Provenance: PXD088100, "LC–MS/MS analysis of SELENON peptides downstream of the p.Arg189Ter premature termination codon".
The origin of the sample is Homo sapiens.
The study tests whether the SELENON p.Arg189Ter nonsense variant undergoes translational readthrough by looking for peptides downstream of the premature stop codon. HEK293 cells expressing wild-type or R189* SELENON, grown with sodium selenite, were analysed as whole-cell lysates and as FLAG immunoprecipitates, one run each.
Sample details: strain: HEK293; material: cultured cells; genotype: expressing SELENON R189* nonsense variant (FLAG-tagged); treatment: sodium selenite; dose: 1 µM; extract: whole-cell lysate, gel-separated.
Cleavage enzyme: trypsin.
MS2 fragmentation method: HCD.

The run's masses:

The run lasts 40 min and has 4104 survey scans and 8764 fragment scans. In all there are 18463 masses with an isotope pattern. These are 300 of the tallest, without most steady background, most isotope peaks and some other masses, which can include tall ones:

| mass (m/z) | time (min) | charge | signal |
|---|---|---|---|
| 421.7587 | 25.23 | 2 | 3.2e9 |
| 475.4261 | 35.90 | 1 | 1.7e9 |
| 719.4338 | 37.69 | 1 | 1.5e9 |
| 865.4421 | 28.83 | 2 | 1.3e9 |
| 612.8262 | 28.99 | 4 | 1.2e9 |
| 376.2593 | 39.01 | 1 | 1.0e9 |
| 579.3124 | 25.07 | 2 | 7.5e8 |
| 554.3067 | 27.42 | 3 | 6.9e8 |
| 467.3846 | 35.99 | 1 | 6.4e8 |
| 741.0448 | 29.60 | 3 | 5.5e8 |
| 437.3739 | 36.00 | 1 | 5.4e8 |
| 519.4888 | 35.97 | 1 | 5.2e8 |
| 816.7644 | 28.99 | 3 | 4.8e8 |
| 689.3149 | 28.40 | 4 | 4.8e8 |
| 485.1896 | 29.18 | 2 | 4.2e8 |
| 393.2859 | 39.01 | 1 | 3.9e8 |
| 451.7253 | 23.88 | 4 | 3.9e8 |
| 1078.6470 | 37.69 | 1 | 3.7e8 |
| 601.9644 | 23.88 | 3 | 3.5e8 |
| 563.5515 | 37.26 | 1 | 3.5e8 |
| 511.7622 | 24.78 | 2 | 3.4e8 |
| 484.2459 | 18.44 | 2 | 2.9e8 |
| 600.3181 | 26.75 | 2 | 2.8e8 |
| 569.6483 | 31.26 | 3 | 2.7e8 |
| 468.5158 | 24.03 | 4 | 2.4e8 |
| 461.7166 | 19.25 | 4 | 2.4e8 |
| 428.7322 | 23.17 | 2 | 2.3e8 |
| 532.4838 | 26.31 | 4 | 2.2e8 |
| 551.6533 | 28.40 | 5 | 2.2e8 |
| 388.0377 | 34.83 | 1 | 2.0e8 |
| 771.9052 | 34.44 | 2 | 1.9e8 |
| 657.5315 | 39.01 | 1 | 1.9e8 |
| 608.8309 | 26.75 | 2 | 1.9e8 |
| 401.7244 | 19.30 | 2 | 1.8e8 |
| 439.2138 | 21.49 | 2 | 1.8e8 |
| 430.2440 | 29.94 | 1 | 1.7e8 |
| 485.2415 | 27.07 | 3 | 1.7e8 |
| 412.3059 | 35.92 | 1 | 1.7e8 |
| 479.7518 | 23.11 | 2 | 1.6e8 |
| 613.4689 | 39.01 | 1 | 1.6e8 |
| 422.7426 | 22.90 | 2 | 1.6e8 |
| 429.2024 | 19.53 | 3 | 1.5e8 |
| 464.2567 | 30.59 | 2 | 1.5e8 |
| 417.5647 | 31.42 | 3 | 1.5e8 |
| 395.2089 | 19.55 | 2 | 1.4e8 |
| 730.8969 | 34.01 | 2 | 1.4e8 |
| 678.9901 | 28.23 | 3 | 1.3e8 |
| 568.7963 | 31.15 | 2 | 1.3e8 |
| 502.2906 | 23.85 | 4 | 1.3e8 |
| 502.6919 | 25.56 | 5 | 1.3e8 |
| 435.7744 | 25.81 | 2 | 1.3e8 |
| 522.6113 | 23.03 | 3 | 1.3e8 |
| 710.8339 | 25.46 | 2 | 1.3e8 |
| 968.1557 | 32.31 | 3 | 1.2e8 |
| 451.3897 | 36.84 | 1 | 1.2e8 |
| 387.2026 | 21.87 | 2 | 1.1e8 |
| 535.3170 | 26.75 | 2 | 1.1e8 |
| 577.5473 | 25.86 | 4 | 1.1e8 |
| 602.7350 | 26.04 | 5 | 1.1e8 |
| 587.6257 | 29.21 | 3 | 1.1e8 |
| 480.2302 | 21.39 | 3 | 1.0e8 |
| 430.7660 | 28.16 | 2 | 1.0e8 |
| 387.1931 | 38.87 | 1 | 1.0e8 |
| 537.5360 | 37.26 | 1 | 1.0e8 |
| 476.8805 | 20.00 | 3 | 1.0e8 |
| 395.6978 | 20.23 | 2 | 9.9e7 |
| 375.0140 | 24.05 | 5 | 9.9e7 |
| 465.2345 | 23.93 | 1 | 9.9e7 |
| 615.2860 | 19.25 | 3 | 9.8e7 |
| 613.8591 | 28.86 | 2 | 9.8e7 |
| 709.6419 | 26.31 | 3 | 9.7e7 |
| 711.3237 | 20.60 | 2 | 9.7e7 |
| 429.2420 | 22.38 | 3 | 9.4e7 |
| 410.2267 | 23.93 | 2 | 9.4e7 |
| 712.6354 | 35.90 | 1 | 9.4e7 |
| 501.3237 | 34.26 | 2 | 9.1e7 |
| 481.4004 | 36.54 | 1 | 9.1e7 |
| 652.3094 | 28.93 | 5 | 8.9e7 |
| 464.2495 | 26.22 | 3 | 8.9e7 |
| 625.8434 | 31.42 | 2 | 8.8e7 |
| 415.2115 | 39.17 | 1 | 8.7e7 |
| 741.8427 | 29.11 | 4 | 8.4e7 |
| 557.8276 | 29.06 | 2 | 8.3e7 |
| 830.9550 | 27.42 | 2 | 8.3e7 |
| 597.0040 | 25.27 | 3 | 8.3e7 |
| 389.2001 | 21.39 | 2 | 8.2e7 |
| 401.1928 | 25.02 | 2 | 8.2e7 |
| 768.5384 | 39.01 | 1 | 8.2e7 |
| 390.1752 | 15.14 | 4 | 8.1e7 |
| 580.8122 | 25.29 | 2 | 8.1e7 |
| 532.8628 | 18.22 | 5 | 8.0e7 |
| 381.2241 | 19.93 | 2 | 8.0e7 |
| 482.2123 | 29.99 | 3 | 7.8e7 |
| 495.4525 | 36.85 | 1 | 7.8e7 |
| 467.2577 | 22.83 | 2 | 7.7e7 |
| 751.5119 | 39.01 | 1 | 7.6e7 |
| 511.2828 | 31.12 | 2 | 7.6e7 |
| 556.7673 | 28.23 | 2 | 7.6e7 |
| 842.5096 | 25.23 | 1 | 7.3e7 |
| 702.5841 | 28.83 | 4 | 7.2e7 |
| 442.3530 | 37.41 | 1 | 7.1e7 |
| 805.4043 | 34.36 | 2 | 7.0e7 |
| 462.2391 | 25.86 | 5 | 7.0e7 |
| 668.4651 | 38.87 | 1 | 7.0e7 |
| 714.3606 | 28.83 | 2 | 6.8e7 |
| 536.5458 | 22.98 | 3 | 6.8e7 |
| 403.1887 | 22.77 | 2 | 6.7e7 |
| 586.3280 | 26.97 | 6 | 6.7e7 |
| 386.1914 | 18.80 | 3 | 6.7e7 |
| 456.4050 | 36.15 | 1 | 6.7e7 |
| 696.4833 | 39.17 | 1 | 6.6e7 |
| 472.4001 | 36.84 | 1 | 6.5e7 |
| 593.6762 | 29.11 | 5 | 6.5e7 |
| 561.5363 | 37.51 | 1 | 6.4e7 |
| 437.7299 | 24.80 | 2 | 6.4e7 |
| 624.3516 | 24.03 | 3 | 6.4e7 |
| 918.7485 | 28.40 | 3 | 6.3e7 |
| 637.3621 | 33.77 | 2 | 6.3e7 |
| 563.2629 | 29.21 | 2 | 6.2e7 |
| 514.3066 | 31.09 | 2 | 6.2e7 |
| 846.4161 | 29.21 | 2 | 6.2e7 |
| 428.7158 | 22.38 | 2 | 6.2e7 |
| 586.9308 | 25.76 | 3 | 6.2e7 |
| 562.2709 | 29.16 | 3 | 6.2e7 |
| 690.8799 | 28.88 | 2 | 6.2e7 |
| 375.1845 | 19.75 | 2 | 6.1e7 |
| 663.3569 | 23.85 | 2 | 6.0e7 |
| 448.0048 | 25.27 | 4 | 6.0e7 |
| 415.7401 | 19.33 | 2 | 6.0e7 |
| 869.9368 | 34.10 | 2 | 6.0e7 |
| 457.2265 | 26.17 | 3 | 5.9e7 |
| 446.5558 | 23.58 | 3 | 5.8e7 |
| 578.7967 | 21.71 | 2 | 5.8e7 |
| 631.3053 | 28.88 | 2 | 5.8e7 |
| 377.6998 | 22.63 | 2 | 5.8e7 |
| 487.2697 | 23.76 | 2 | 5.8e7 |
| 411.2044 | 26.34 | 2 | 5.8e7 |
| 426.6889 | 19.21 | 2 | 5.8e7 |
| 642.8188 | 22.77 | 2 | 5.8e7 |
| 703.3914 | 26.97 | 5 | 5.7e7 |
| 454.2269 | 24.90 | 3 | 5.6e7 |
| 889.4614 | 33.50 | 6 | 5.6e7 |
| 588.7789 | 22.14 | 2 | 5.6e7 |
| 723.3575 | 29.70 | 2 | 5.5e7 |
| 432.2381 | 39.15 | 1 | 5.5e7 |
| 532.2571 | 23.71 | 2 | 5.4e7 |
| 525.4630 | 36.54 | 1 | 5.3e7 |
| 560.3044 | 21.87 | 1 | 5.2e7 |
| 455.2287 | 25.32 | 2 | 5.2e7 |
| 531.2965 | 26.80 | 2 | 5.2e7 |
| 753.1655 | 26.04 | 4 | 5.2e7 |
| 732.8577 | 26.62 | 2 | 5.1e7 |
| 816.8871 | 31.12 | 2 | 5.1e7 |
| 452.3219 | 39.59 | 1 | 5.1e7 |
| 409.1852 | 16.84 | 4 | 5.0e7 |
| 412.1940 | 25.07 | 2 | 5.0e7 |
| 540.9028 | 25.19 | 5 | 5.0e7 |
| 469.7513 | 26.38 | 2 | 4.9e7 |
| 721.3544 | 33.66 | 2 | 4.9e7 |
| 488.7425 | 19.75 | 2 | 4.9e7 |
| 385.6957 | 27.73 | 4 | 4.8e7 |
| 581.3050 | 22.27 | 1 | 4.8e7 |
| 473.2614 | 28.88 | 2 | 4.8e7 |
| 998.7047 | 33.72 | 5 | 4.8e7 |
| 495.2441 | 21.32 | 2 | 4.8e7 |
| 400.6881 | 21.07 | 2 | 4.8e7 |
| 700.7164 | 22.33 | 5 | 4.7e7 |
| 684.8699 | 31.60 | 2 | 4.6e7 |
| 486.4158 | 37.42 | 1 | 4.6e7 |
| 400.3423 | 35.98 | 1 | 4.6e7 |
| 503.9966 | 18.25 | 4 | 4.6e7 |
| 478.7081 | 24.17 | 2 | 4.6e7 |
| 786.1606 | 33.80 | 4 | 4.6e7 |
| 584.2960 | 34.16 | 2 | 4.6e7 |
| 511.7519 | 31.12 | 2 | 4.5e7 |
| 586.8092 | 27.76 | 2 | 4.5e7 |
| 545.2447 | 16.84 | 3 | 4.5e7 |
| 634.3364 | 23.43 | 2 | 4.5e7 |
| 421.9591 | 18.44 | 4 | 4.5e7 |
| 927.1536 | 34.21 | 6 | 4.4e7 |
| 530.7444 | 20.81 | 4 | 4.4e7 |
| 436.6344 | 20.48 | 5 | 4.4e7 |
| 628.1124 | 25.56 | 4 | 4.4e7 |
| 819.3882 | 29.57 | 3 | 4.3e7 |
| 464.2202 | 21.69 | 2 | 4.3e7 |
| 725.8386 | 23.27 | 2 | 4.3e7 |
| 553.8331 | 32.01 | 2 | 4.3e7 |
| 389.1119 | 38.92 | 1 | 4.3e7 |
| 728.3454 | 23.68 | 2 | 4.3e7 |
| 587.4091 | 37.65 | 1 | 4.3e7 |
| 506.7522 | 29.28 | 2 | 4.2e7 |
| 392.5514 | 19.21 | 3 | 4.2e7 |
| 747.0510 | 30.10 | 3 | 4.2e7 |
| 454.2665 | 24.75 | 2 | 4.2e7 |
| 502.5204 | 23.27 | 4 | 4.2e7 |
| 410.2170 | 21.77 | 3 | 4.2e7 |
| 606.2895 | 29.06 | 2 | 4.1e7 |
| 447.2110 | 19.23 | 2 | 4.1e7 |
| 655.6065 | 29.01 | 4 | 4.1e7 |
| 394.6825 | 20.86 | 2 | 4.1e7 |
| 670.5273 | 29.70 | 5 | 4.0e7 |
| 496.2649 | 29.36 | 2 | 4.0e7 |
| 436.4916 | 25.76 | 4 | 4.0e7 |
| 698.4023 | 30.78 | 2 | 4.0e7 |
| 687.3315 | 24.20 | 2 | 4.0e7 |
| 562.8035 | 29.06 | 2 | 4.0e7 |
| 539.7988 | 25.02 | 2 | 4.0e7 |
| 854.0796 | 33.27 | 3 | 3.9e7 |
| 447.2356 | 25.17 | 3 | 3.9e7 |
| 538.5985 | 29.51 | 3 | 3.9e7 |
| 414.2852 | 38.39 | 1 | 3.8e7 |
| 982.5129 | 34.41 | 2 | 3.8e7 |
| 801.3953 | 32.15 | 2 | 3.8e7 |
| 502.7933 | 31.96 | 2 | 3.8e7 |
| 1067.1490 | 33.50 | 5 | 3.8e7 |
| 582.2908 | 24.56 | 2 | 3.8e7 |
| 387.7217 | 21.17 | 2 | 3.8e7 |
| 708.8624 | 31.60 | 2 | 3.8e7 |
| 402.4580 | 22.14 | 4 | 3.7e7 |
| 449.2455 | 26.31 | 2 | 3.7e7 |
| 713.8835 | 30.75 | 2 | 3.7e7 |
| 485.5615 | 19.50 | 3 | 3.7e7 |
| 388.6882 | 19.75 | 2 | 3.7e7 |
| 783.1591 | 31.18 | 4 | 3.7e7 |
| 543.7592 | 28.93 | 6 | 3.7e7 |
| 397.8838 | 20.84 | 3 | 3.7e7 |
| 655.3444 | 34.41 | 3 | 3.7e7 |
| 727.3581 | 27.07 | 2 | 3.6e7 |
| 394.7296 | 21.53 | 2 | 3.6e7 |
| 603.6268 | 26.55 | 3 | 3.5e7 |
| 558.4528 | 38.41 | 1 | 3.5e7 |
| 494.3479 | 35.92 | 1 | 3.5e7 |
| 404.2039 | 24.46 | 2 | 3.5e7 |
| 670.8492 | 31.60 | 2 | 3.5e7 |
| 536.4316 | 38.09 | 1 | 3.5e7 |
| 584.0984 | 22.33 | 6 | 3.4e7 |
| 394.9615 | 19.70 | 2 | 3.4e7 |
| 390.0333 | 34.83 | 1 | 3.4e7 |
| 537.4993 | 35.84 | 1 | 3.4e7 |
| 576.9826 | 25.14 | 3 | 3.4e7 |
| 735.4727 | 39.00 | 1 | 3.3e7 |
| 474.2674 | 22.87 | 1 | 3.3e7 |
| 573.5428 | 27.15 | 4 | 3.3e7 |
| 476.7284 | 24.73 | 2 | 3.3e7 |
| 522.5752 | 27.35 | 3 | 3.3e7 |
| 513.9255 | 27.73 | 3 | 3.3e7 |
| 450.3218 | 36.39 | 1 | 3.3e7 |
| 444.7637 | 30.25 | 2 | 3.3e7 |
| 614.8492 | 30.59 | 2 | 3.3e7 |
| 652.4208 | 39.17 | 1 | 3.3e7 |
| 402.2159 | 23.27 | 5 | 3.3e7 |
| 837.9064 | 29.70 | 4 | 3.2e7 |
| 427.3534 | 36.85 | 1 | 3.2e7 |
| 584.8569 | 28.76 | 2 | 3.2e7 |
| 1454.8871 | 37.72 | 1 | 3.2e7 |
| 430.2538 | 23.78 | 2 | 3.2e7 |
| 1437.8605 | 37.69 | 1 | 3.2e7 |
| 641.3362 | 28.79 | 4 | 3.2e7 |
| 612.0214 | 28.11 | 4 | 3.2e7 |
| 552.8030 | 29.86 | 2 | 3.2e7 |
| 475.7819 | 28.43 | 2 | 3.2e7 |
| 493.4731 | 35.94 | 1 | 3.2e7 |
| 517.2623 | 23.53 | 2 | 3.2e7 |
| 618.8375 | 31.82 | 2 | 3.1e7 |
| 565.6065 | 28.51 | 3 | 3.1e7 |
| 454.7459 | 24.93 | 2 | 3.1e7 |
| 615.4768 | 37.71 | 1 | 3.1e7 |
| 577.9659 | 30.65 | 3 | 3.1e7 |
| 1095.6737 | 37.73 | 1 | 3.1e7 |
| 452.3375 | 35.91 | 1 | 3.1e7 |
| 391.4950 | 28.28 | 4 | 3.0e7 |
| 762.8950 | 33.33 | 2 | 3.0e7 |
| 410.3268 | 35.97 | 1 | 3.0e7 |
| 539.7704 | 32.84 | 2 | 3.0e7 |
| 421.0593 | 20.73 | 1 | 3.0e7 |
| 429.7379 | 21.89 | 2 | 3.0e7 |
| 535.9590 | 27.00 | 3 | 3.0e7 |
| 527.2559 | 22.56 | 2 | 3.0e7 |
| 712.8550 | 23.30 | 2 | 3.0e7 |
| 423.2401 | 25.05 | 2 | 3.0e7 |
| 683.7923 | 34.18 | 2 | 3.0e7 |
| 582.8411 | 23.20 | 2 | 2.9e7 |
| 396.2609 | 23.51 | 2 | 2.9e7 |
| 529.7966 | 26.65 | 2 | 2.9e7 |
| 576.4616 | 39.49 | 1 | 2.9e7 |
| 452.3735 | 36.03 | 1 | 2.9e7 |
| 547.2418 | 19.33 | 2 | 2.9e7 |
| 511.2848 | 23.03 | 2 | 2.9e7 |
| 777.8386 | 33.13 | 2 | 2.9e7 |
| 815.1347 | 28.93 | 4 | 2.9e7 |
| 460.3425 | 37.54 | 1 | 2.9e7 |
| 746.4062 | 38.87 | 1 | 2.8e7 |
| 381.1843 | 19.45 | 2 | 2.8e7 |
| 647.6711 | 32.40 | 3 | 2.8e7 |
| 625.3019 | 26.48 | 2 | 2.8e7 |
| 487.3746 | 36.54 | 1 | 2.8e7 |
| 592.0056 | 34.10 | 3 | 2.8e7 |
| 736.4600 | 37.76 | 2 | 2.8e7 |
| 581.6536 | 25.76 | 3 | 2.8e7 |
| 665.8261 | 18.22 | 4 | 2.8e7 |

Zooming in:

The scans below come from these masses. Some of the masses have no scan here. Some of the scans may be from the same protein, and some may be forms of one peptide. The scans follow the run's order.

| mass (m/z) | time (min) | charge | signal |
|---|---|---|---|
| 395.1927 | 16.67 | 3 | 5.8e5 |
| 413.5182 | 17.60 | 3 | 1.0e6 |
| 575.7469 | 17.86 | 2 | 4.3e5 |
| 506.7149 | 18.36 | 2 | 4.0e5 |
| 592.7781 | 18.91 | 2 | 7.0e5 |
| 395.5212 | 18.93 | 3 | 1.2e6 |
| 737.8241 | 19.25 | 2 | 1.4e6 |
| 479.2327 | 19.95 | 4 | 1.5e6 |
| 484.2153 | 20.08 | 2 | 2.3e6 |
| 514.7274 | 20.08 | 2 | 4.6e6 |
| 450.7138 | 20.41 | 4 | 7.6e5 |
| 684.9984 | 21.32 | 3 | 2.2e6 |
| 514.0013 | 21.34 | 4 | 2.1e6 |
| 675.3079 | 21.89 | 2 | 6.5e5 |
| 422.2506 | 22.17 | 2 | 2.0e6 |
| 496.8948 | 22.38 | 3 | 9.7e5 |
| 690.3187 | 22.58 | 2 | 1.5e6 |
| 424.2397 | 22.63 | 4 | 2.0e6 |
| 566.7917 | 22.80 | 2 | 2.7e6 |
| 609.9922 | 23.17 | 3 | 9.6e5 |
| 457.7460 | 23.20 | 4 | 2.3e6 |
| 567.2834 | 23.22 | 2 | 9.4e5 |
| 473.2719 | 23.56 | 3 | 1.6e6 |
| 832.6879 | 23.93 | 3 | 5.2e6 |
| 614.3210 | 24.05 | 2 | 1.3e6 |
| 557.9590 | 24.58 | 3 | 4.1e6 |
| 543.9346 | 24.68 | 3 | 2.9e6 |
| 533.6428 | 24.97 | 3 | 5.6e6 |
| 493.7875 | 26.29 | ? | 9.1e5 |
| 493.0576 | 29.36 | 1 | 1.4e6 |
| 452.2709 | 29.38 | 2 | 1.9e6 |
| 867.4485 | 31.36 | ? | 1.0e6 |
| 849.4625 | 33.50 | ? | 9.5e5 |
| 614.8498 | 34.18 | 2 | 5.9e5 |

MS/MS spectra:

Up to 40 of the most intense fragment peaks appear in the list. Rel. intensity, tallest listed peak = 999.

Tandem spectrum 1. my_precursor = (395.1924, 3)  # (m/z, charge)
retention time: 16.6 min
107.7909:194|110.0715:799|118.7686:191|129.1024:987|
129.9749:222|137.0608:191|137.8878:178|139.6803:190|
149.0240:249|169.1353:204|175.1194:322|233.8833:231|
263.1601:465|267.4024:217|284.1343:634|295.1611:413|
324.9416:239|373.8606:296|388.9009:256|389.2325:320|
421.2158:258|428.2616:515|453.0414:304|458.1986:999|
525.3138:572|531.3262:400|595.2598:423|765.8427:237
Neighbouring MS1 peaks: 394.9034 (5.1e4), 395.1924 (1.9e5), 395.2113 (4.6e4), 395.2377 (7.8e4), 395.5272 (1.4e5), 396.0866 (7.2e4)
Putative IDs: {"RGEDHPAVM[+15.9949]R": "90%"}
Protein: HIRA-interacting protein 3 (HIRIP3, Q9BW71)
Peak annotations: 175.1194 -> y1, 295.1611 -> y5++, 458.1986 -> b4, 595.2598 -> b5, 428.2616 -> y4-CH4SO, 525.3138 -> y5-CH4SO, 263.1601 -> y5-CH4SO++, 373.8606 -> precursor-CH4SO+++, 110.0715 -> Imm-H

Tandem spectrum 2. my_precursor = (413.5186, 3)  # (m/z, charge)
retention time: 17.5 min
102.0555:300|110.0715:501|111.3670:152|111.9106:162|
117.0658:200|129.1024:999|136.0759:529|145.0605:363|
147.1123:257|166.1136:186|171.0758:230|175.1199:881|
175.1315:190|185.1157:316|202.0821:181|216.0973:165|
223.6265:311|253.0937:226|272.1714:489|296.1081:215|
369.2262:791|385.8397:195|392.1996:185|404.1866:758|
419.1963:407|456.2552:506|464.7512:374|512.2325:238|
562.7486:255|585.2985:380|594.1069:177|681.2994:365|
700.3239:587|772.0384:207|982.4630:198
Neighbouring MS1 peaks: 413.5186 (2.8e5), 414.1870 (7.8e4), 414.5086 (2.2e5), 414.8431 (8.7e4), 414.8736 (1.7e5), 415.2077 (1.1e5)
Putative IDs: {"NTADHDESPPR": "99%"}
Protein: Histone acetyltransferase KAT7 (KAT7, O95251)
Peak annotations: 175.1199 -> y1, 272.1714 -> y2, 369.2262 -> y3, 185.1157 -> y3++, 456.2552 -> y4, 585.2985 -> y5, 700.3239 -> y6, 419.1963 -> y7++, 512.2325 -> y9++, 562.7486 -> y10++, 216.0973 -> b2, 253.0937 -> int DH, 102.0555 -> Imm-E, 110.0715 -> Imm-H

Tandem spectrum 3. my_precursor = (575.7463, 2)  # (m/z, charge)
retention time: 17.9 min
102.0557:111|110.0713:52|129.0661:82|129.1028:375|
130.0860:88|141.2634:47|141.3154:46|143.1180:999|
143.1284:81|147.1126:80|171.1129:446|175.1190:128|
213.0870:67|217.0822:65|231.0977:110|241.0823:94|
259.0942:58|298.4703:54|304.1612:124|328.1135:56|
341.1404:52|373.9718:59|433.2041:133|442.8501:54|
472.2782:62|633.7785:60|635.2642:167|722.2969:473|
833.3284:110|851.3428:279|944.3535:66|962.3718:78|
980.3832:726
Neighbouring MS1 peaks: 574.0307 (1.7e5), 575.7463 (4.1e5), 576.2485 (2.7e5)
Putative IDs: {"AVEESSDEER": "99%"}
Protein: HIRA-interacting protein 3 (HIRIP3, Q9BW71)
Peak annotations: 175.1190 -> y1, 304.1612 -> y2, 433.2041 -> y3, 635.2642 -> y5, 722.2969 -> y6, 851.3428 -> y7, 980.3832 -> y8, 171.1129 -> b2, 833.3284 -> y7-H2O, 962.3718 -> y8-H2O, 143.1180 -> a2, 217.0822 -> int ES, 231.0977 -> int EE-CO, 241.0823 -> int EE-H2O, 259.0942 -> int EE, 102.0557 -> Imm-E

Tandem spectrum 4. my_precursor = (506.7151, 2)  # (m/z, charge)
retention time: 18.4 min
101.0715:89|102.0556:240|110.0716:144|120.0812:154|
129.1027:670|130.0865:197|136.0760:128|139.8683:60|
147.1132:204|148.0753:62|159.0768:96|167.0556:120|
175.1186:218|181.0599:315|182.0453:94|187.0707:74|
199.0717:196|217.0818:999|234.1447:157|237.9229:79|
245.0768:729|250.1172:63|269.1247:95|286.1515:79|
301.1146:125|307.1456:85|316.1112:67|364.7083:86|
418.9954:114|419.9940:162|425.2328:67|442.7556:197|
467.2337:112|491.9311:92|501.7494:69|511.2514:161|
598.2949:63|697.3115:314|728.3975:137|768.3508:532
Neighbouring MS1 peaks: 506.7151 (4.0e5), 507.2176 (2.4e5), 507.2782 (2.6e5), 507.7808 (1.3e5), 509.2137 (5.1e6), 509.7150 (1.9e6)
Putative IDs: {"DEAGENYSK": "99%"}
Protein: Spermatid perinuclear RNA-binding protein (STRBP, Q96SI9)
Peak annotations: 147.1132 -> y1, 234.1447 -> y2, 511.2514 -> y4, 697.3115 -> y6, 768.3508 -> y7, 245.0768 -> b2, 316.1112 -> b3, 129.1027 -> y1-H2O, 130.0865 -> y1-NH3, 217.0818 -> a2, 159.0768 -> int GE-CO, 187.0707 -> int GE, 301.1146 -> int GEN, 102.0556 -> Imm-E, 136.0760 -> Imm-Y

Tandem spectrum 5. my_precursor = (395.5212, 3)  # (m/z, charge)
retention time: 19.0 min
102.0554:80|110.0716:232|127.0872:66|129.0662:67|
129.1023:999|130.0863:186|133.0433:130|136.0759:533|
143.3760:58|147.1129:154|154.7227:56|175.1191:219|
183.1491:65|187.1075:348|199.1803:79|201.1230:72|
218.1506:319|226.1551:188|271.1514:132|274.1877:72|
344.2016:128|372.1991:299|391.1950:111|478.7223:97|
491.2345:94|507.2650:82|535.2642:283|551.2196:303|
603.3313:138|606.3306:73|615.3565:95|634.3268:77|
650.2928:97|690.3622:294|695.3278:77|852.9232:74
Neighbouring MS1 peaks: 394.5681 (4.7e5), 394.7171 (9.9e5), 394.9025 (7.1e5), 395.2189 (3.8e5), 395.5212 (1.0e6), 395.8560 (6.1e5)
Putative IDs: {"RNTYVC[+57.0215]SER": "99%"}
Protein: MAP/microtubule affinity-regulating kinase 3 (MARK3, P27448)
Peak annotations: 175.1191 -> y1, 391.1950 -> y3, 551.2196 -> y4, 650.2928 -> y5, 271.1514 -> b2, 372.1991 -> b3, 535.2642 -> b4, 634.3268 -> b5, 344.2016 -> a3, 507.2650 -> a4, 102.0554 -> Imm-E, 133.0433 -> Imm-C(cam), 136.0759 -> Imm-Y

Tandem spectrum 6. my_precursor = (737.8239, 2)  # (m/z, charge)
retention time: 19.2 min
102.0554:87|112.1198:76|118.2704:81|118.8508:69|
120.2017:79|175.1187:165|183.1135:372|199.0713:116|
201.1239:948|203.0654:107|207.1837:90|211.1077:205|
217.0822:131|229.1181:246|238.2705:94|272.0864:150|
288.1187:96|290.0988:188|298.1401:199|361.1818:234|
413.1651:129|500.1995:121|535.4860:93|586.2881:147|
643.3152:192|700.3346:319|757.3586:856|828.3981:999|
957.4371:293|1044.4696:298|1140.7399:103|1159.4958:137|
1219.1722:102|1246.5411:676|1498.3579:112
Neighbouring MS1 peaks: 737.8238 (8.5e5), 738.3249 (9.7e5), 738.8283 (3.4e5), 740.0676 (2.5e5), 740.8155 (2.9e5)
Putative IDs: {"EVSDSEAGGGPQGER": "99%"}
Protein: HIRA-interacting protein 3 (HIRIP3, Q9BW71)
Peak annotations: 175.1187 -> y1, 361.1818 -> y3, 586.2881 -> y5, 643.3152 -> y6, 700.3346 -> y7, 757.3586 -> y8, 828.3981 -> y9, 957.4371 -> y10, 1044.4696 -> y11, 1159.4958 -> y12, 229.1181 -> b2, 211.1077 -> b2-H2O, 298.1401 -> b3-H2O, 413.1651 -> b4-H2O, 500.1995 -> b5-H2O, 102.0554 -> a1, 201.1239 -> a2, 199.0713 -> int SE-H2O, 203.0654 -> int SD, 217.0822 -> int SE, 272.0864 -> int SDS-H2O, 288.1187 -> int SEA, 290.0988 -> int SDS

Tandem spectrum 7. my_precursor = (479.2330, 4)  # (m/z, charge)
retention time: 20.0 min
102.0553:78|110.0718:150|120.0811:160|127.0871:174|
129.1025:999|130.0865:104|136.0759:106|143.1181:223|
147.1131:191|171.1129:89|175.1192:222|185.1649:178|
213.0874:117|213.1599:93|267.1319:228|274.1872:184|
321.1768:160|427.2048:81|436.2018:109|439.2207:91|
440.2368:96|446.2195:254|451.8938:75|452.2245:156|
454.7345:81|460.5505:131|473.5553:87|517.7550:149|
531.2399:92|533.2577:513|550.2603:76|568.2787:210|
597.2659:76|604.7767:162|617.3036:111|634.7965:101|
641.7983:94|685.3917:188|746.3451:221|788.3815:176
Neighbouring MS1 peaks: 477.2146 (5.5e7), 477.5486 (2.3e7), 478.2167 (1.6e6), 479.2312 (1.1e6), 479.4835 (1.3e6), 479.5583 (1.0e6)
Putative IDs: {"KEDSHIGKDEEIPDSSK": "90%"}
Protein: Histone-lysine N-methyltransferase SETD2 (SETD2, Q9BYW2)
Peak annotations: 147.1131 -> y1, 321.1768 -> y3, 436.2018 -> y4, 533.2577 -> y5, 267.1319 -> y5++, 597.2659 -> b5, 634.7965 -> b11++, 129.1025 -> y1-H2O, 130.0865 -> y1-NH3, 102.0553 -> Imm-E, 110.0718 -> Imm-H

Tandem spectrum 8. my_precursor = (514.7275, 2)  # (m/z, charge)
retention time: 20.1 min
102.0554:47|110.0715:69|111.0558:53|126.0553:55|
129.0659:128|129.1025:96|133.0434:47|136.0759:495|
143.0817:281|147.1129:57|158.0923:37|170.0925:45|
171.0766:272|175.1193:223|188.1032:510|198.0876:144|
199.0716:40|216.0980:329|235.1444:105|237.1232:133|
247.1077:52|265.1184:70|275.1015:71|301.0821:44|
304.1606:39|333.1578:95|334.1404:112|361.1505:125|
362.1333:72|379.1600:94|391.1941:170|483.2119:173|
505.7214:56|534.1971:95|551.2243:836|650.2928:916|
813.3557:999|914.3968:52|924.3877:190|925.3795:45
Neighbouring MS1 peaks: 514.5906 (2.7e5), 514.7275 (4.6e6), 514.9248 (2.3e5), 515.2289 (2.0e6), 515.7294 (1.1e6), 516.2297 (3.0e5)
Compared with scan 5, the neutral mass is about 156.10 Da lighter. The peaks in common include scan 5's y1, y3, y4 and y5. Moved by the same mass: that scan's b3 to 216.0980 (b2 here), b4 to 379.1600 (b3 here).
Putative IDs: {"NTYVC[+57.0215]SER": "99%"}
Protein: MAP/microtubule affinity-regulating kinase 3 (MARK3, P27448)
Peak annotations: 175.1193 -> y1, 304.1606 -> y2, 391.1941 -> y3, 551.2243 -> y4, 650.2928 -> y5, 813.3557 -> y6, 914.3968 -> y7, 216.0980 -> b2, 379.1600 -> b3, 158.0923 -> y1-NH3, 534.1971 -> y4-NH3, 198.0876 -> b2-H2O, 199.0716 -> b2-NH3, 361.1505 -> b3-H2O, 362.1333 -> b3-NH3, 188.1032 -> a2, 505.7214 -> precursor-H2O++, 237.1232 -> int TY-CO, 247.1077 -> int TY-H2O, 265.1184 -> int TY, 102.0554 -> Imm-E, 133.0434 -> Imm-C(cam), 136.0759 -> Imm-Y

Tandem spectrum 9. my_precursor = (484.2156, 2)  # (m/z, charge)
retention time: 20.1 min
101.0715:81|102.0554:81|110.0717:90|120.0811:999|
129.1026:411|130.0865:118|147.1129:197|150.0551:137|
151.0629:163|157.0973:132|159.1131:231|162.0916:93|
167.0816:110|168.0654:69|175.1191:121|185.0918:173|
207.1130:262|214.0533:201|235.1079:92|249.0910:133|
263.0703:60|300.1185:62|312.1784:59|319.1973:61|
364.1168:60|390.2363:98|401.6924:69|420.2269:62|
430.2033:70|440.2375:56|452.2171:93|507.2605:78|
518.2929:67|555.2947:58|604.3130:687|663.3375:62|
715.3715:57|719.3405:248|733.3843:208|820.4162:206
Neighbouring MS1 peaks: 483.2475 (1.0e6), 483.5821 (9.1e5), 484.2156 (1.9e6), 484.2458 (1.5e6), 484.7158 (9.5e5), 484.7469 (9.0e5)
Putative IDs: {"TM[+15.9949]DPSC[+57.0215]LK": "99%"}
Protein: Histone acetyltransferase KAT7 (KAT7, O95251)
Peak annotations: 147.1129 -> y1, 420.2269 -> y3, 507.2605 -> y4, 604.3130 -> y5, 719.3405 -> y6, 249.0910 -> b2, 364.1168 -> b3, 129.1026 -> y1-H2O, 130.0865 -> y1-NH3, 185.0918 -> b2-CH4SO, 300.1185 -> b3-CH4SO, 452.2171 -> precursor-CH4SO++
Probably mixed in: FSSQQAATK, charge 2, m/z 484.24; its peaks: 235.1079 -> b2, 319.1973 -> y3, 390.2363 -> y4, 518.2929 -> y5, 733.3843 -> y7, 820.4162 -> y8

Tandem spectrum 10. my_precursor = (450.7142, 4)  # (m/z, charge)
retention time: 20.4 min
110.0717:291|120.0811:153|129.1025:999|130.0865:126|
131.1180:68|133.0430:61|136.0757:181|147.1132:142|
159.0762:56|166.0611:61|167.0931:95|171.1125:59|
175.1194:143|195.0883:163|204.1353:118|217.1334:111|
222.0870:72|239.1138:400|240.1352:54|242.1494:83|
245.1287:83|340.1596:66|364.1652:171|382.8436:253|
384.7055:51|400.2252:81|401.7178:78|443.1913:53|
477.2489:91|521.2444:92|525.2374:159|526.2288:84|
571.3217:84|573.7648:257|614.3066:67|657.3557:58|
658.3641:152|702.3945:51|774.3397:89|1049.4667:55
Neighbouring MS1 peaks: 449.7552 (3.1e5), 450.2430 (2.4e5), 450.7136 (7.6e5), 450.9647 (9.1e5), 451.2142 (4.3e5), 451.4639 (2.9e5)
Putative IDs: {"THTGEKPFQC[+57.0215]HLC[+57.0215]GK": "99%"}
Protein: Zinc finger and BTB domain-containing protein 48 (ZBTB48, P10074)
Peak annotations: 147.1132 -> y1, 204.1353 -> y2, 364.1652 -> y3, 477.2489 -> y4, 614.3066 -> y5, 774.3397 -> y6, 1049.4667 -> y8, 525.2374 -> y8++, 573.7648 -> y9++, 382.8436 -> y9+++, 521.2444 -> y13+++, 239.1138 -> b2, 340.1596 -> b3, 526.2288 -> b5, 129.1025 -> y1-H2O, 130.0865 -> y1-NH3, 443.1913 -> y7-NH3++, 159.0762 -> int TG, 217.1334 -> int PF-CO, 245.1287 -> int PF, 110.0717 -> Imm-H, 120.0811 -> Imm-F, 133.0430 -> Imm-C(cam)

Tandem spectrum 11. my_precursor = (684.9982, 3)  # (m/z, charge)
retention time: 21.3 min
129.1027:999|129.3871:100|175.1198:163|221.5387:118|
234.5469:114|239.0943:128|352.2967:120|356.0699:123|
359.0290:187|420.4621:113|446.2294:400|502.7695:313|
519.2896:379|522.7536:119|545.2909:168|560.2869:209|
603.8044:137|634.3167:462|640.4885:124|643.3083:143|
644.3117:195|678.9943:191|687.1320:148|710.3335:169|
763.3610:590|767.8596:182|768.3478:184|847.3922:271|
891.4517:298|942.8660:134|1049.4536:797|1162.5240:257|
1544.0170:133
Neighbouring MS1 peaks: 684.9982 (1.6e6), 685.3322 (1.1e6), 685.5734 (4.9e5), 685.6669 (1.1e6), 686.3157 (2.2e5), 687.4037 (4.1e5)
Putative IDs: {"RSQTSTADSDLKEDGISSR": "90%"}
Protein: MAP/microtubule affinity-regulating kinase 3 (MARK3, P27448)
Peak annotations: 175.1198 -> y1, 519.2896 -> y5, 634.3167 -> y6, 763.3610 -> y7, 891.4517 -> y8, 446.2294 -> y8++, 502.7695 -> y9++, 603.8044 -> y11++, 560.2869 -> b5, 847.3922 -> b8, 1049.4536 -> b10, 1162.5240 -> b11, 710.3335 -> b13++, 767.8596 -> b14++, 643.3083 -> b6-H2O, 644.3117 -> b6-NH3, 678.9943 -> precursor-H2O+++

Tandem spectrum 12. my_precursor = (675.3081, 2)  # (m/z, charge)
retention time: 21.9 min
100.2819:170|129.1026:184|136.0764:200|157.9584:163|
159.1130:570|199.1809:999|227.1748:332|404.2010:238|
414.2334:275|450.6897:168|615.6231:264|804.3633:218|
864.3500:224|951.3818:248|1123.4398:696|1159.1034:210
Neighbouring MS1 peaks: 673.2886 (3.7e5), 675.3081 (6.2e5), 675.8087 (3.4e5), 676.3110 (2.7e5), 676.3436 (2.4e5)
Putative IDs: {"LLGDSDSEEEQK": "90%"}
Protein: HIRA-interacting protein 3 (HIRIP3, Q9BW71)
Peak annotations: 864.3500 -> y7, 951.3818 -> y8, 1123.4398 -> y10, 227.1748 -> b2, 129.1026 -> y1-H2O, 199.1809 -> a2

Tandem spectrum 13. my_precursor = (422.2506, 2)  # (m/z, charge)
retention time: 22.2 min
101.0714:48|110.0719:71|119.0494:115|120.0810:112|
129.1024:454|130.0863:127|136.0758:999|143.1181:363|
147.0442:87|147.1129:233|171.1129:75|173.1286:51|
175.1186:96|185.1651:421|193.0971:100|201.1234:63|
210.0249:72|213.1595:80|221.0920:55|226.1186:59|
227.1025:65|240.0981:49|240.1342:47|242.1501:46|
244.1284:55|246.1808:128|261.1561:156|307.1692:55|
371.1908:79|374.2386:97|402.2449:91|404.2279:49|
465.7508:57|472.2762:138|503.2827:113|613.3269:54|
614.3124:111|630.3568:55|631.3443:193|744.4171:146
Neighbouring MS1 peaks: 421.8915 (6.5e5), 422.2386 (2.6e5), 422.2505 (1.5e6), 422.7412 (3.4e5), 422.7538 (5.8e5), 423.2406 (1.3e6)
Putative IDs: {"VLQELNK": "99%"}
Protein: Zinc finger and BTB domain-containing protein 48 (ZBTB48, P10074)
Peak annotations: 147.1129 -> y1, 261.1561 -> y2, 374.2386 -> y3, 503.2827 -> y4, 631.3443 -> y5, 744.4171 -> y6, 213.1595 -> b2, 129.1024 -> y1-H2O, 130.0863 -> y1-NH3, 244.1284 -> y2-NH3, 613.3269 -> y5-H2O, 614.3124 -> y5-NH3, 307.1692 -> y5-H2O++, 185.1651 -> a2, 371.1908 -> int LQE, 101.0714 -> Imm-Q

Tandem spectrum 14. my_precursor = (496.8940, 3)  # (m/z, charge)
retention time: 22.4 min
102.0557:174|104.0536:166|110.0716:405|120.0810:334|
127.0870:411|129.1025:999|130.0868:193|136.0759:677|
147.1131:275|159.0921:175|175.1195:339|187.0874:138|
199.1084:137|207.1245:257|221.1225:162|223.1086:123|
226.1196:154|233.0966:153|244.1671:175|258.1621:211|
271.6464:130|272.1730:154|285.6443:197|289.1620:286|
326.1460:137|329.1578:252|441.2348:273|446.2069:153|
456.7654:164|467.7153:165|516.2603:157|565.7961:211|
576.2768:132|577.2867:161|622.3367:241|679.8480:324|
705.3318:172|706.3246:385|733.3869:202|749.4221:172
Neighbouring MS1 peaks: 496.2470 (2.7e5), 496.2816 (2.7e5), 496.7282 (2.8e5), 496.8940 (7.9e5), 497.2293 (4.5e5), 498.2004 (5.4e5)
Putative IDs: {"RFHESYNFNM[+15.9949]K": "98%"}
Protein: Histone acetyltransferase KAT7 (KAT7, O95251)
Peak annotations: 147.1131 -> y1, 441.2348 -> b3, 221.1225 -> b3++, 285.6443 -> b4++, 329.1578 -> b5++, 467.7153 -> b7++, 129.1025 -> y1-H2O, 130.0868 -> y1-NH3, 102.0557 -> Imm-E, 104.0536 -> Imm-M, 110.0716 -> Imm-H, 120.0810 -> Imm-F, 136.0759 -> Imm-Y

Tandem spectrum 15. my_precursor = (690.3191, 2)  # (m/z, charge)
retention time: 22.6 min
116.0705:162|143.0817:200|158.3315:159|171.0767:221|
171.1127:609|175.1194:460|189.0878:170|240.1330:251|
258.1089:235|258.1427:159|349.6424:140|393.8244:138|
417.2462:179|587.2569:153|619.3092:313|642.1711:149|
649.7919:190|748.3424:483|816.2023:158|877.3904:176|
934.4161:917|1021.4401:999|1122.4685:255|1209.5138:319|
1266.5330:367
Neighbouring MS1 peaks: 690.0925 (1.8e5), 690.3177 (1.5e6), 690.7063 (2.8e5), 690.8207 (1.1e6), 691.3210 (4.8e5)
Putative IDs: {"LGSTSGEESDLER": "99%"}
Protein: HIRA-interacting protein 3 (HIRIP3, Q9BW71)
Peak annotations: 175.1194 -> y1, 417.2462 -> y3, 619.3092 -> y5, 748.3424 -> y6, 877.3904 -> y7, 934.4161 -> y8, 1021.4401 -> y9, 1122.4685 -> y10, 1209.5138 -> y11, 1266.5330 -> y12, 171.1127 -> b2, 258.1427 -> b3, 240.1330 -> b3-H2O, 171.0767 -> int ST-H2O, 189.0878 -> int ST

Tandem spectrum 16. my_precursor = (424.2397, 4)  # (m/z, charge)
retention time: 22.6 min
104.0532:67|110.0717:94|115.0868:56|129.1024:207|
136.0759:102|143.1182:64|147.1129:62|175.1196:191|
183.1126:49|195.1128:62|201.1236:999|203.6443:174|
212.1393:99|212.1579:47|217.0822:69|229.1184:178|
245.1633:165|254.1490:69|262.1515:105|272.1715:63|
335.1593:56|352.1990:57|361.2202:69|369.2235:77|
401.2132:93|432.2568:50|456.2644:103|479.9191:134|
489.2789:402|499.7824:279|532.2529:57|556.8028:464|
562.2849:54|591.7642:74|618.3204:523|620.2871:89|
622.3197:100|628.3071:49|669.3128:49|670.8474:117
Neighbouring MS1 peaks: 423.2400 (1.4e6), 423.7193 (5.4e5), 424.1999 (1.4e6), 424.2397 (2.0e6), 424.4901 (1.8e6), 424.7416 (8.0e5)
Putative IDs: {"KKPPMNSMR[+28.0313]GGLPPR": "80%", "anything else": "20%"}
Protein: RNA-binding protein EWS (EWSR1, Q01844), if the peptide is right
Peak annotations: 175.1196 -> y1, 272.1715 -> y2, 369.2235 -> y3, 456.2644 -> y8++, 499.7824 -> y9++, 556.8028 -> y10++, 622.3197 -> y11++, 670.8474 -> y12++, 479.9191 -> y13+++, 129.1024 -> b2++, 352.1990 -> y3-NH3, 104.0532 -> Imm-M

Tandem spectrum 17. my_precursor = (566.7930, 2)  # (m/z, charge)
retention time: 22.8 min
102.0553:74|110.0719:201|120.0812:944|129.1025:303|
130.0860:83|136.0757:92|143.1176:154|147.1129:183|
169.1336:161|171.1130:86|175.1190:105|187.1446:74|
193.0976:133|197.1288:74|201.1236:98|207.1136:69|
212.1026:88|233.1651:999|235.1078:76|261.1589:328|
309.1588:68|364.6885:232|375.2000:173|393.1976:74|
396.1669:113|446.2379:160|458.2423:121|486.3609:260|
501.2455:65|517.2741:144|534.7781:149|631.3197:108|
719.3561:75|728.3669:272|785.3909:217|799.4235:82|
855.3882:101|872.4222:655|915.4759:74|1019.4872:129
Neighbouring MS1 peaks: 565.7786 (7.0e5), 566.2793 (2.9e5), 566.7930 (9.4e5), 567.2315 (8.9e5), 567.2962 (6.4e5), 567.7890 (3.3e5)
Putative IDs: {"LFSGPNAANNK": "99%"}
Protein: Spermatid perinuclear RNA-binding protein (STRBP, Q96SI9)
Peak annotations: 147.1129 -> y1, 375.2000 -> y3, 446.2379 -> y4, 517.2741 -> y5, 631.3197 -> y6, 728.3669 -> y7, 364.6885 -> y7++, 785.3909 -> y8, 393.1976 -> y8++, 1019.4872 -> y10, 261.1589 -> b2, 872.4222 -> b9, 129.1025 -> y1-H2O, 130.0860 -> y1-NH3, 501.2455 -> y10-H2O++, 855.3882 -> b9-NH3, 233.1651 -> a2, 207.1136 -> int FS-CO, 212.1026 -> int PN, 235.1078 -> int FS, 120.0812 -> Imm-F

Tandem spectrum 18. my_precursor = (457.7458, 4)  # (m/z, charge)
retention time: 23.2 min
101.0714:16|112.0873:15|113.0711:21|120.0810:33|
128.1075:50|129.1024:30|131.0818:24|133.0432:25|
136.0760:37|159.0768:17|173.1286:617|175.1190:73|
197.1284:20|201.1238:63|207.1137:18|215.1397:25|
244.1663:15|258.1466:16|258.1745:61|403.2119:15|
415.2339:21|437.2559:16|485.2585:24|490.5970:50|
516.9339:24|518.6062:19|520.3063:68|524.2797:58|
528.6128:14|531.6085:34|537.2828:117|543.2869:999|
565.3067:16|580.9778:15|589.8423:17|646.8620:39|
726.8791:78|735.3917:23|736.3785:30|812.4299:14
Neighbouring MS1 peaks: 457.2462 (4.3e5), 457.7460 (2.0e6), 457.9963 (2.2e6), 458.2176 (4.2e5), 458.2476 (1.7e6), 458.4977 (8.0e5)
Putative IDs: {"SIGTC[+57.0215]NRPLGAGEALRR": "99%"}
Protein: Spermatid perinuclear RNA-binding protein (STRBP, Q96SI9)
Peak annotations: 175.1190 -> y1, 258.1745 -> y4++, 415.2339 -> y8++, 520.3063 -> y10++, 437.2559 -> y12+++, 735.3917 -> y13++, 490.5970 -> y13+++, 524.2797 -> y14+++, 543.2869 -> y15+++, 580.9778 -> y16+++, 201.1238 -> b2, 258.1466 -> b3, 589.8423 -> y11-NH3++, 646.8620 -> y12-NH3++, 726.8791 -> y13-NH3++, 173.1286 -> a2, 131.0818 -> int GT-CO, 159.0768 -> int GT, 112.0873 -> Imm-R-NH3, 133.0432 -> Imm-C(cam)

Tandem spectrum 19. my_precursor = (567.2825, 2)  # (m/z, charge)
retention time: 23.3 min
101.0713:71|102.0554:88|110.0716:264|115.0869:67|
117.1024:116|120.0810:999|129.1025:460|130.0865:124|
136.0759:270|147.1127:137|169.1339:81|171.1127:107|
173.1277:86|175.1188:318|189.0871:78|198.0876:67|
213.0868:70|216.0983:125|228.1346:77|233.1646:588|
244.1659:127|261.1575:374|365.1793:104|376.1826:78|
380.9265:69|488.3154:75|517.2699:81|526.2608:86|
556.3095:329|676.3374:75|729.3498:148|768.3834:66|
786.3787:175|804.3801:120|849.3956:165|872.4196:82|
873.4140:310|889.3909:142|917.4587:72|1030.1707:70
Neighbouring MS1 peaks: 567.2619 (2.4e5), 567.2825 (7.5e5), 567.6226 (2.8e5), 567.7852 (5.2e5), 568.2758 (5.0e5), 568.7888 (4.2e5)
Relative to scan 17, the neutral mass is about 0.98 Da heavier. Recurring here: scan 17's b2, b9 and y1. Shifted by that mass, divided by the ion's charge: scan 17's y3 to 376.1826, y7 to 729.3498, y7++ to 365.1793, y8 to 786.3787.
Putative IDs: {"LFSGPNAANN[+0.9840]K": "90%", "LFSGPNAAN[+0.9840]NK": "10%"}
Too few site-determining ions to place the modification firmly.
Protein: Spermatid perinuclear RNA-binding protein (STRBP, Q96SI9)
Peak annotations for the leading candidate: 147.1127 -> y1, 376.1826 -> y3, 729.3498 -> y7, 365.1793 -> y7++, 786.3787 -> y8, 873.4140 -> y9, 261.1575 -> b2, 872.4196 -> b9, 129.1025 -> y1-H2O, 130.0865 -> y1-NH3, 233.1646 -> a2, 120.0810 -> Imm-F

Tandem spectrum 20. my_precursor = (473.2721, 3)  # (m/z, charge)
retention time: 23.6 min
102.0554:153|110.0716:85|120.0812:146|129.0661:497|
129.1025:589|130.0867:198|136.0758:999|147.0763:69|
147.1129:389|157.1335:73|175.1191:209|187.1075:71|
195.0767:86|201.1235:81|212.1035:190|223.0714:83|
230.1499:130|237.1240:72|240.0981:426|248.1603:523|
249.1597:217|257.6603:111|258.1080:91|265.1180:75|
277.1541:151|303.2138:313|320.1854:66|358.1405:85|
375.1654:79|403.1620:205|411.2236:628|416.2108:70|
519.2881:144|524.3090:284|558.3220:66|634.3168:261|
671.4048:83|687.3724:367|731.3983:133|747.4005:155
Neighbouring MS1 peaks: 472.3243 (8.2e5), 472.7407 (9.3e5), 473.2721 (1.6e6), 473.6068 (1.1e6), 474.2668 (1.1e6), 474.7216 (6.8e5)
Putative IDs: {"KLASASLLDTDKR": "90%"}
Protein: Protein AATF (AATF, Q9NY61)
Peak annotations: 175.1191 -> y1, 303.2138 -> y2, 519.2881 -> y4, 634.3168 -> y5, 747.4005 -> y6, 558.3220 -> b6, 671.4048 -> b7

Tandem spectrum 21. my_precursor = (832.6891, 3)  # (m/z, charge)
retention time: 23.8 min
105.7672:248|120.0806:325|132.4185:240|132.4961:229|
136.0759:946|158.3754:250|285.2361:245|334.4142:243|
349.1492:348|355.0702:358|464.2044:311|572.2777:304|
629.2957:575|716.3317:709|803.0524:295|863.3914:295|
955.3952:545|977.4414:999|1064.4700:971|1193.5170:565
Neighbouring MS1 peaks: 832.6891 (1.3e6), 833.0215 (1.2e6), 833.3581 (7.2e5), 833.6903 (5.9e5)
Putative IDs: {"QDHPSSM[+15.9949]GVYGQESGGFSGPGENR": "90%"}
Protein: RNA-binding protein EWS (EWSR1, Q01844)
Peak annotations: 572.2777 -> y5, 629.2957 -> y6, 716.3317 -> y7, 863.3914 -> y8, 977.4414 -> y10, 1064.4700 -> y11, 1193.5170 -> y12, 955.3952 -> b9, 349.1492 -> int YGQ, 120.0806 -> Imm-F, 136.0759 -> Imm-Y

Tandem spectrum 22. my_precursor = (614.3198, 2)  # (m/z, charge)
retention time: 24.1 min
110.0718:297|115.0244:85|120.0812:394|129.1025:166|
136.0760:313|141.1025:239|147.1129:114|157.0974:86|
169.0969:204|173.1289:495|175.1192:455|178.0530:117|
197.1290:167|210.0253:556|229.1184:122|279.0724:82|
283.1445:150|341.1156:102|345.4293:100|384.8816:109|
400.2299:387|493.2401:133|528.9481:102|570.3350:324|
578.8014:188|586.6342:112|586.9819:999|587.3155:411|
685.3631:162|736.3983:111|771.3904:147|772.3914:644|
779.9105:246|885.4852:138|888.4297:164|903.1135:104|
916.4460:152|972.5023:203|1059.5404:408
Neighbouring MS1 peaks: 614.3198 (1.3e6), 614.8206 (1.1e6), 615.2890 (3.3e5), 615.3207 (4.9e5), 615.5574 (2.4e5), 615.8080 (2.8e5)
Putative IDs: {"APSSLSDAVPQR": "99%"}
Protein: SURP and G-patch domain-containing protein 2 (SUGP2, Q8IX01)
Peak annotations: 175.1192 -> y1, 400.2299 -> y3, 570.3350 -> y5, 685.3631 -> y6, 772.3914 -> y7, 885.4852 -> y8, 972.5023 -> y9, 1059.5404 -> y10, 578.8014 -> y11++, 169.0969 -> b2, 141.1025 -> a2

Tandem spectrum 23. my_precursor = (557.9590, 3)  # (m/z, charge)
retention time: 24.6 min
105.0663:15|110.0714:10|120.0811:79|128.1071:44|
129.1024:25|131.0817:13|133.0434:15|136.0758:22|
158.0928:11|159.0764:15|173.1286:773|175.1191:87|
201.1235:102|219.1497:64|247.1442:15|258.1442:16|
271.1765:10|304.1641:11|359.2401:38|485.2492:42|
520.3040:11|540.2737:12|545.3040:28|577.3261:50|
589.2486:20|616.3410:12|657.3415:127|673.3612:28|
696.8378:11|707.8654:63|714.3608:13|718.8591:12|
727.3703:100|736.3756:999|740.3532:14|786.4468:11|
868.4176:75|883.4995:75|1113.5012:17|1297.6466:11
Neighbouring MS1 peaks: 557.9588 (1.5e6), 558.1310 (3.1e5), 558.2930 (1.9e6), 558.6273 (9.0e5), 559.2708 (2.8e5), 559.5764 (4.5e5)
Compared with scan 18, this peptide measures about 156.10 Da lighter. The peaks in common include scan 18's b2, b3 and y1. Moved by the same mass, divided by the ion's charge: that scan's y13++ to 657.3415 (y12++ here).
Putative IDs: {"SIGTC[+57.0215]NRPLGAGEALR": "99%"}
Protein: Spermatid perinuclear RNA-binding protein (STRBP, Q96SI9)
Peak annotations: 175.1191 -> y1, 359.2401 -> y3, 545.3040 -> y5, 616.3410 -> y6, 673.3612 -> y7, 786.4468 -> y8, 883.4995 -> y9, 520.3040 -> y10++, 577.3261 -> y11++, 657.3415 -> y12++, 707.8654 -> y13++, 736.3756 -> y14++, 201.1235 -> b2, 258.1442 -> b3, 158.0928 -> y1-NH3, 271.1765 -> y2-NH3, 727.3703 -> y14-H2O++, 868.4176 -> b8-H2O, 173.1286 -> a2, 131.0817 -> int GT-CO, 159.0764 -> int GT, 133.0434 -> Imm-C(cam)

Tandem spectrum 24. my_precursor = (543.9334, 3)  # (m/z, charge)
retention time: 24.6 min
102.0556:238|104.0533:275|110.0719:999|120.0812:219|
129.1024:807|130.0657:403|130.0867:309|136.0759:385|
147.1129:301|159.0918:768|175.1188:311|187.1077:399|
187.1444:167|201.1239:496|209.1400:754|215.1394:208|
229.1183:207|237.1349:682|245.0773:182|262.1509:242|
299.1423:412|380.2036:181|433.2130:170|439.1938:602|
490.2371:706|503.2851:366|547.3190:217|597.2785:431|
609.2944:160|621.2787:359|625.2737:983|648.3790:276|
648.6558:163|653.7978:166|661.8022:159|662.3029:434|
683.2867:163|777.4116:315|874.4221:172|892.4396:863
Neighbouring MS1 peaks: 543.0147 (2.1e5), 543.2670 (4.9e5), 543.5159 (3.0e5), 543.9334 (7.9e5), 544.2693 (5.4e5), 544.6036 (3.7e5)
Putative IDs: {"HVSDWLDETNKGTK": "99%"}
Protein: Spermatid perinuclear RNA-binding protein (STRBP, Q96SI9)
Peak annotations: 147.1129 -> y1, 547.3190 -> y5, 777.4116 -> y7, 892.4396 -> y8, 237.1349 -> b2, 439.1938 -> b4, 625.2737 -> b5, 129.1024 -> y1-H2O, 130.0867 -> y1-NH3, 380.2036 -> y7-H2O++, 874.4221 -> y8-H2O, 209.1400 -> a2, 597.2785 -> a5, 187.1077 -> int VS, 201.1239 -> int LD-CO, 229.1183 -> int LD, 245.0773 -> int DE, 102.0556 -> Imm-E, 110.0719 -> Imm-H, 159.0918 -> Imm-W

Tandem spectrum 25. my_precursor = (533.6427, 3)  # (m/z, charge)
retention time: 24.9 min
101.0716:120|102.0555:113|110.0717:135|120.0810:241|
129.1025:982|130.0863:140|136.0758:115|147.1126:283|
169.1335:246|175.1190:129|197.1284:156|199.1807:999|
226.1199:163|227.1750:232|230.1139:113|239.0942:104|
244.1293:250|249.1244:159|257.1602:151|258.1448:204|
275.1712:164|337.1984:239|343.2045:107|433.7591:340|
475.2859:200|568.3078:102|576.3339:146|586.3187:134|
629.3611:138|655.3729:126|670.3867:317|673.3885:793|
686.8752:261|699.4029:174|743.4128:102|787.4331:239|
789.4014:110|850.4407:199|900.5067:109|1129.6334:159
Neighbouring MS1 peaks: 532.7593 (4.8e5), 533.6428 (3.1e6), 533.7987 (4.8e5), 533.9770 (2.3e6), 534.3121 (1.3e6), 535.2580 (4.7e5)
Putative IDs: {"IIDKTQLNPTSLQK": "99%"}
Protein: MAP/microtubule affinity-regulating kinase 3 (MARK3, P27448) (or a close relative)
Peak annotations: 147.1126 -> y1, 275.1712 -> y2, 475.2859 -> y4, 576.3339 -> y5, 673.3885 -> y6, 337.1984 -> y6++, 787.4331 -> y7, 900.5067 -> y8, 629.3611 -> y11++, 686.8752 -> y12++, 743.4128 -> y13++, 227.1750 -> b2, 699.4029 -> b6, 129.1025 -> y1-H2O, 130.0863 -> y1-NH3, 257.1602 -> y2-H2O, 258.1448 -> y2-NH3, 655.3729 -> y6-H2O, 199.1807 -> a2, 230.1139 -> int TQ, 244.1293 -> int DK, 101.0716 -> Imm-Q

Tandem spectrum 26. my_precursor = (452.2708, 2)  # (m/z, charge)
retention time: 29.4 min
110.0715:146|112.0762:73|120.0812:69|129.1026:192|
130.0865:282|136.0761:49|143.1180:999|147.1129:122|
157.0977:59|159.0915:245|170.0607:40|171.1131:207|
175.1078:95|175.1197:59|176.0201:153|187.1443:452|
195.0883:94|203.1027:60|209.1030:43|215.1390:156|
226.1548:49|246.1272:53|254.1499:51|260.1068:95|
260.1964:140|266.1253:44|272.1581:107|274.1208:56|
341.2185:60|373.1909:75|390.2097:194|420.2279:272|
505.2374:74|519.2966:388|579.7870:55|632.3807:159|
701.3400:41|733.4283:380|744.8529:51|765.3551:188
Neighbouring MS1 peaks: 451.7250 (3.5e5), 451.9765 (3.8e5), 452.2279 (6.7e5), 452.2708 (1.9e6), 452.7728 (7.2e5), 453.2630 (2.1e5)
Putative IDs: {"GITLVC[+57.0215]LK": "99%"}
Protein: Zinc finger protein 280C (ZNF280C, Q8ND82)
Peak annotations: 147.1129 -> y1, 260.1964 -> y2, 420.2279 -> y3, 519.2966 -> y4, 632.3807 -> y5, 733.4283 -> y6, 171.1131 -> b2, 272.1581 -> b3, 129.1026 -> y1-H2O, 130.0865 -> y1-NH3, 254.1499 -> b3-H2O, 143.1180 -> a2, 187.1443 -> int IT-CO, 215.1390 -> int IT, 246.1272 -> int C[+57.0215]L-CO, 260.1068 -> int VC[+57.0215], 274.1208 -> int C[+57.0215]L, 373.1909 -> int LVC[+57.0215]

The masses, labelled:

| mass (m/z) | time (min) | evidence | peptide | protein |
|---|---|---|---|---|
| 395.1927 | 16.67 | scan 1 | RGEDHPAVM[+15.9949]R | HIRIP3 |
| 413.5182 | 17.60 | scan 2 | NTADHDESPPR | KAT7 |
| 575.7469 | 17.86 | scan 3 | AVEESSDEER | HIRIP3 |
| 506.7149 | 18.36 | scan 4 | DEAGENYSK | STRBP |
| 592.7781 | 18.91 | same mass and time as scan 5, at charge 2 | RNTYVC[+57.0215]SER | MARK3 |
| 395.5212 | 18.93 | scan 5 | RNTYVC[+57.0215]SER | MARK3 |
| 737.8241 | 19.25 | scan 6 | EVSDSEAGGGPQGER | HIRIP3 |
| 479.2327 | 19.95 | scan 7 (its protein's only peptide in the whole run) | KEDSHIGKDEEIPDSSK | SETD2 (rests on one peptide) |
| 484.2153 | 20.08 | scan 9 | TM[+15.9949]DPSC[+57.0215]LK | KAT7 |
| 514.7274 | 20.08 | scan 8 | NTYVC[+57.0215]SER | MARK3 |
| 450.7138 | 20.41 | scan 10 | THTGEKPFQC[+57.0215]HLC[+57.0215]GK | ZBTB48 |
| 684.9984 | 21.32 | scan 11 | RSQTSTADSDLKEDGISSR | MARK3 |
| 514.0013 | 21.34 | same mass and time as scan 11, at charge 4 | RSQTSTADSDLKEDGISSR | MARK3 |
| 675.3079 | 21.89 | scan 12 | LLGDSDSEEEQK | HIRIP3 |
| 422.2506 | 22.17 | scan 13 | VLQELNK | ZBTB48 |
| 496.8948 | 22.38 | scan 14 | RFHESYNFNM[+15.9949]K | KAT7 |
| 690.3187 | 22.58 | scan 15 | LGSTSGEESDLER | HIRIP3 |
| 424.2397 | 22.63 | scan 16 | KKPPMNSMR[+28.0313]GGLPPR (uncertain) | EWSR1, if the peptide is right |
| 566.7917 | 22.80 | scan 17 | LFSGPNAANNK | STRBP |
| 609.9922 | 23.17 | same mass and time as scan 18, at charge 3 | SIGTC[+57.0215]NRPLGAGEALRR | STRBP |
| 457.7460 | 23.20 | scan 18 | SIGTC[+57.0215]NRPLGAGEALRR | STRBP |
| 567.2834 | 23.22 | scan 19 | LFSGPNAANN[+0.9840]K (site uncertain) | STRBP |
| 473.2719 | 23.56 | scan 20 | KLASASLLDTDKR | AATF |
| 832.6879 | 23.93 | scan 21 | QDHPSSM[+15.9949]GVYGQESGGFSGPGENR | EWSR1 |
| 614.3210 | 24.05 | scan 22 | APSSLSDAVPQR | SUGP2 |
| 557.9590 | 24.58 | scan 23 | SIGTC[+57.0215]NRPLGAGEALR | STRBP |
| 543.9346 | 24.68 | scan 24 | HVSDWLDETNKGTK | STRBP |
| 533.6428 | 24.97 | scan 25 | IIDKTQLNPTSLQK | MARK3 (or a close relative) |
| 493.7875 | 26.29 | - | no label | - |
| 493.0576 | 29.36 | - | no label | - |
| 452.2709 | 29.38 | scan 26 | GITLVC[+57.0215]LK | ZNF280C |
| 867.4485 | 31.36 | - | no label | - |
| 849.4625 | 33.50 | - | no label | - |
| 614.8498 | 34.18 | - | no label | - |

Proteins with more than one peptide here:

- Scans 1, 3, 6, 12 and 15: 5 peptides of HIRA-interacting protein 3 (HIRIP3, Q9BW71). These scans cover residues 138-147, 285-296, 355-382 and 419-428 of its 556 residues.
- Scans 2, 9 and 14: 3 peptides of Histone acetyltransferase KAT7 (KAT7, O95251). These scans cover residues 117-127, 174-184 and 597-604 of its 611 residues.
- Scans 4, 17, 18, 19, 23 and 24: 5 peptides of Spermatid perinuclear RNA-binding protein (STRBP, Q96SI9). These scans cover residues 44-57, 67-75, 250-266 and 574-584 of its 672 residues.
- Scans 5, 8, 11 and 25: 4 peptides of MAP/microtubule affinity-regulating kinase 3 (MARK3, P27448). These scans cover residues 86-99, 435-453 and 505-513 of its 753 residues. 1 of the peptides could also come from a close relative.
- Scans 10 and 13: 2 peptides of Zinc finger and BTB domain-containing protein 48 (ZBTB48, P10074). These scans cover residues 12-18 and 486-500 of its 688 residues.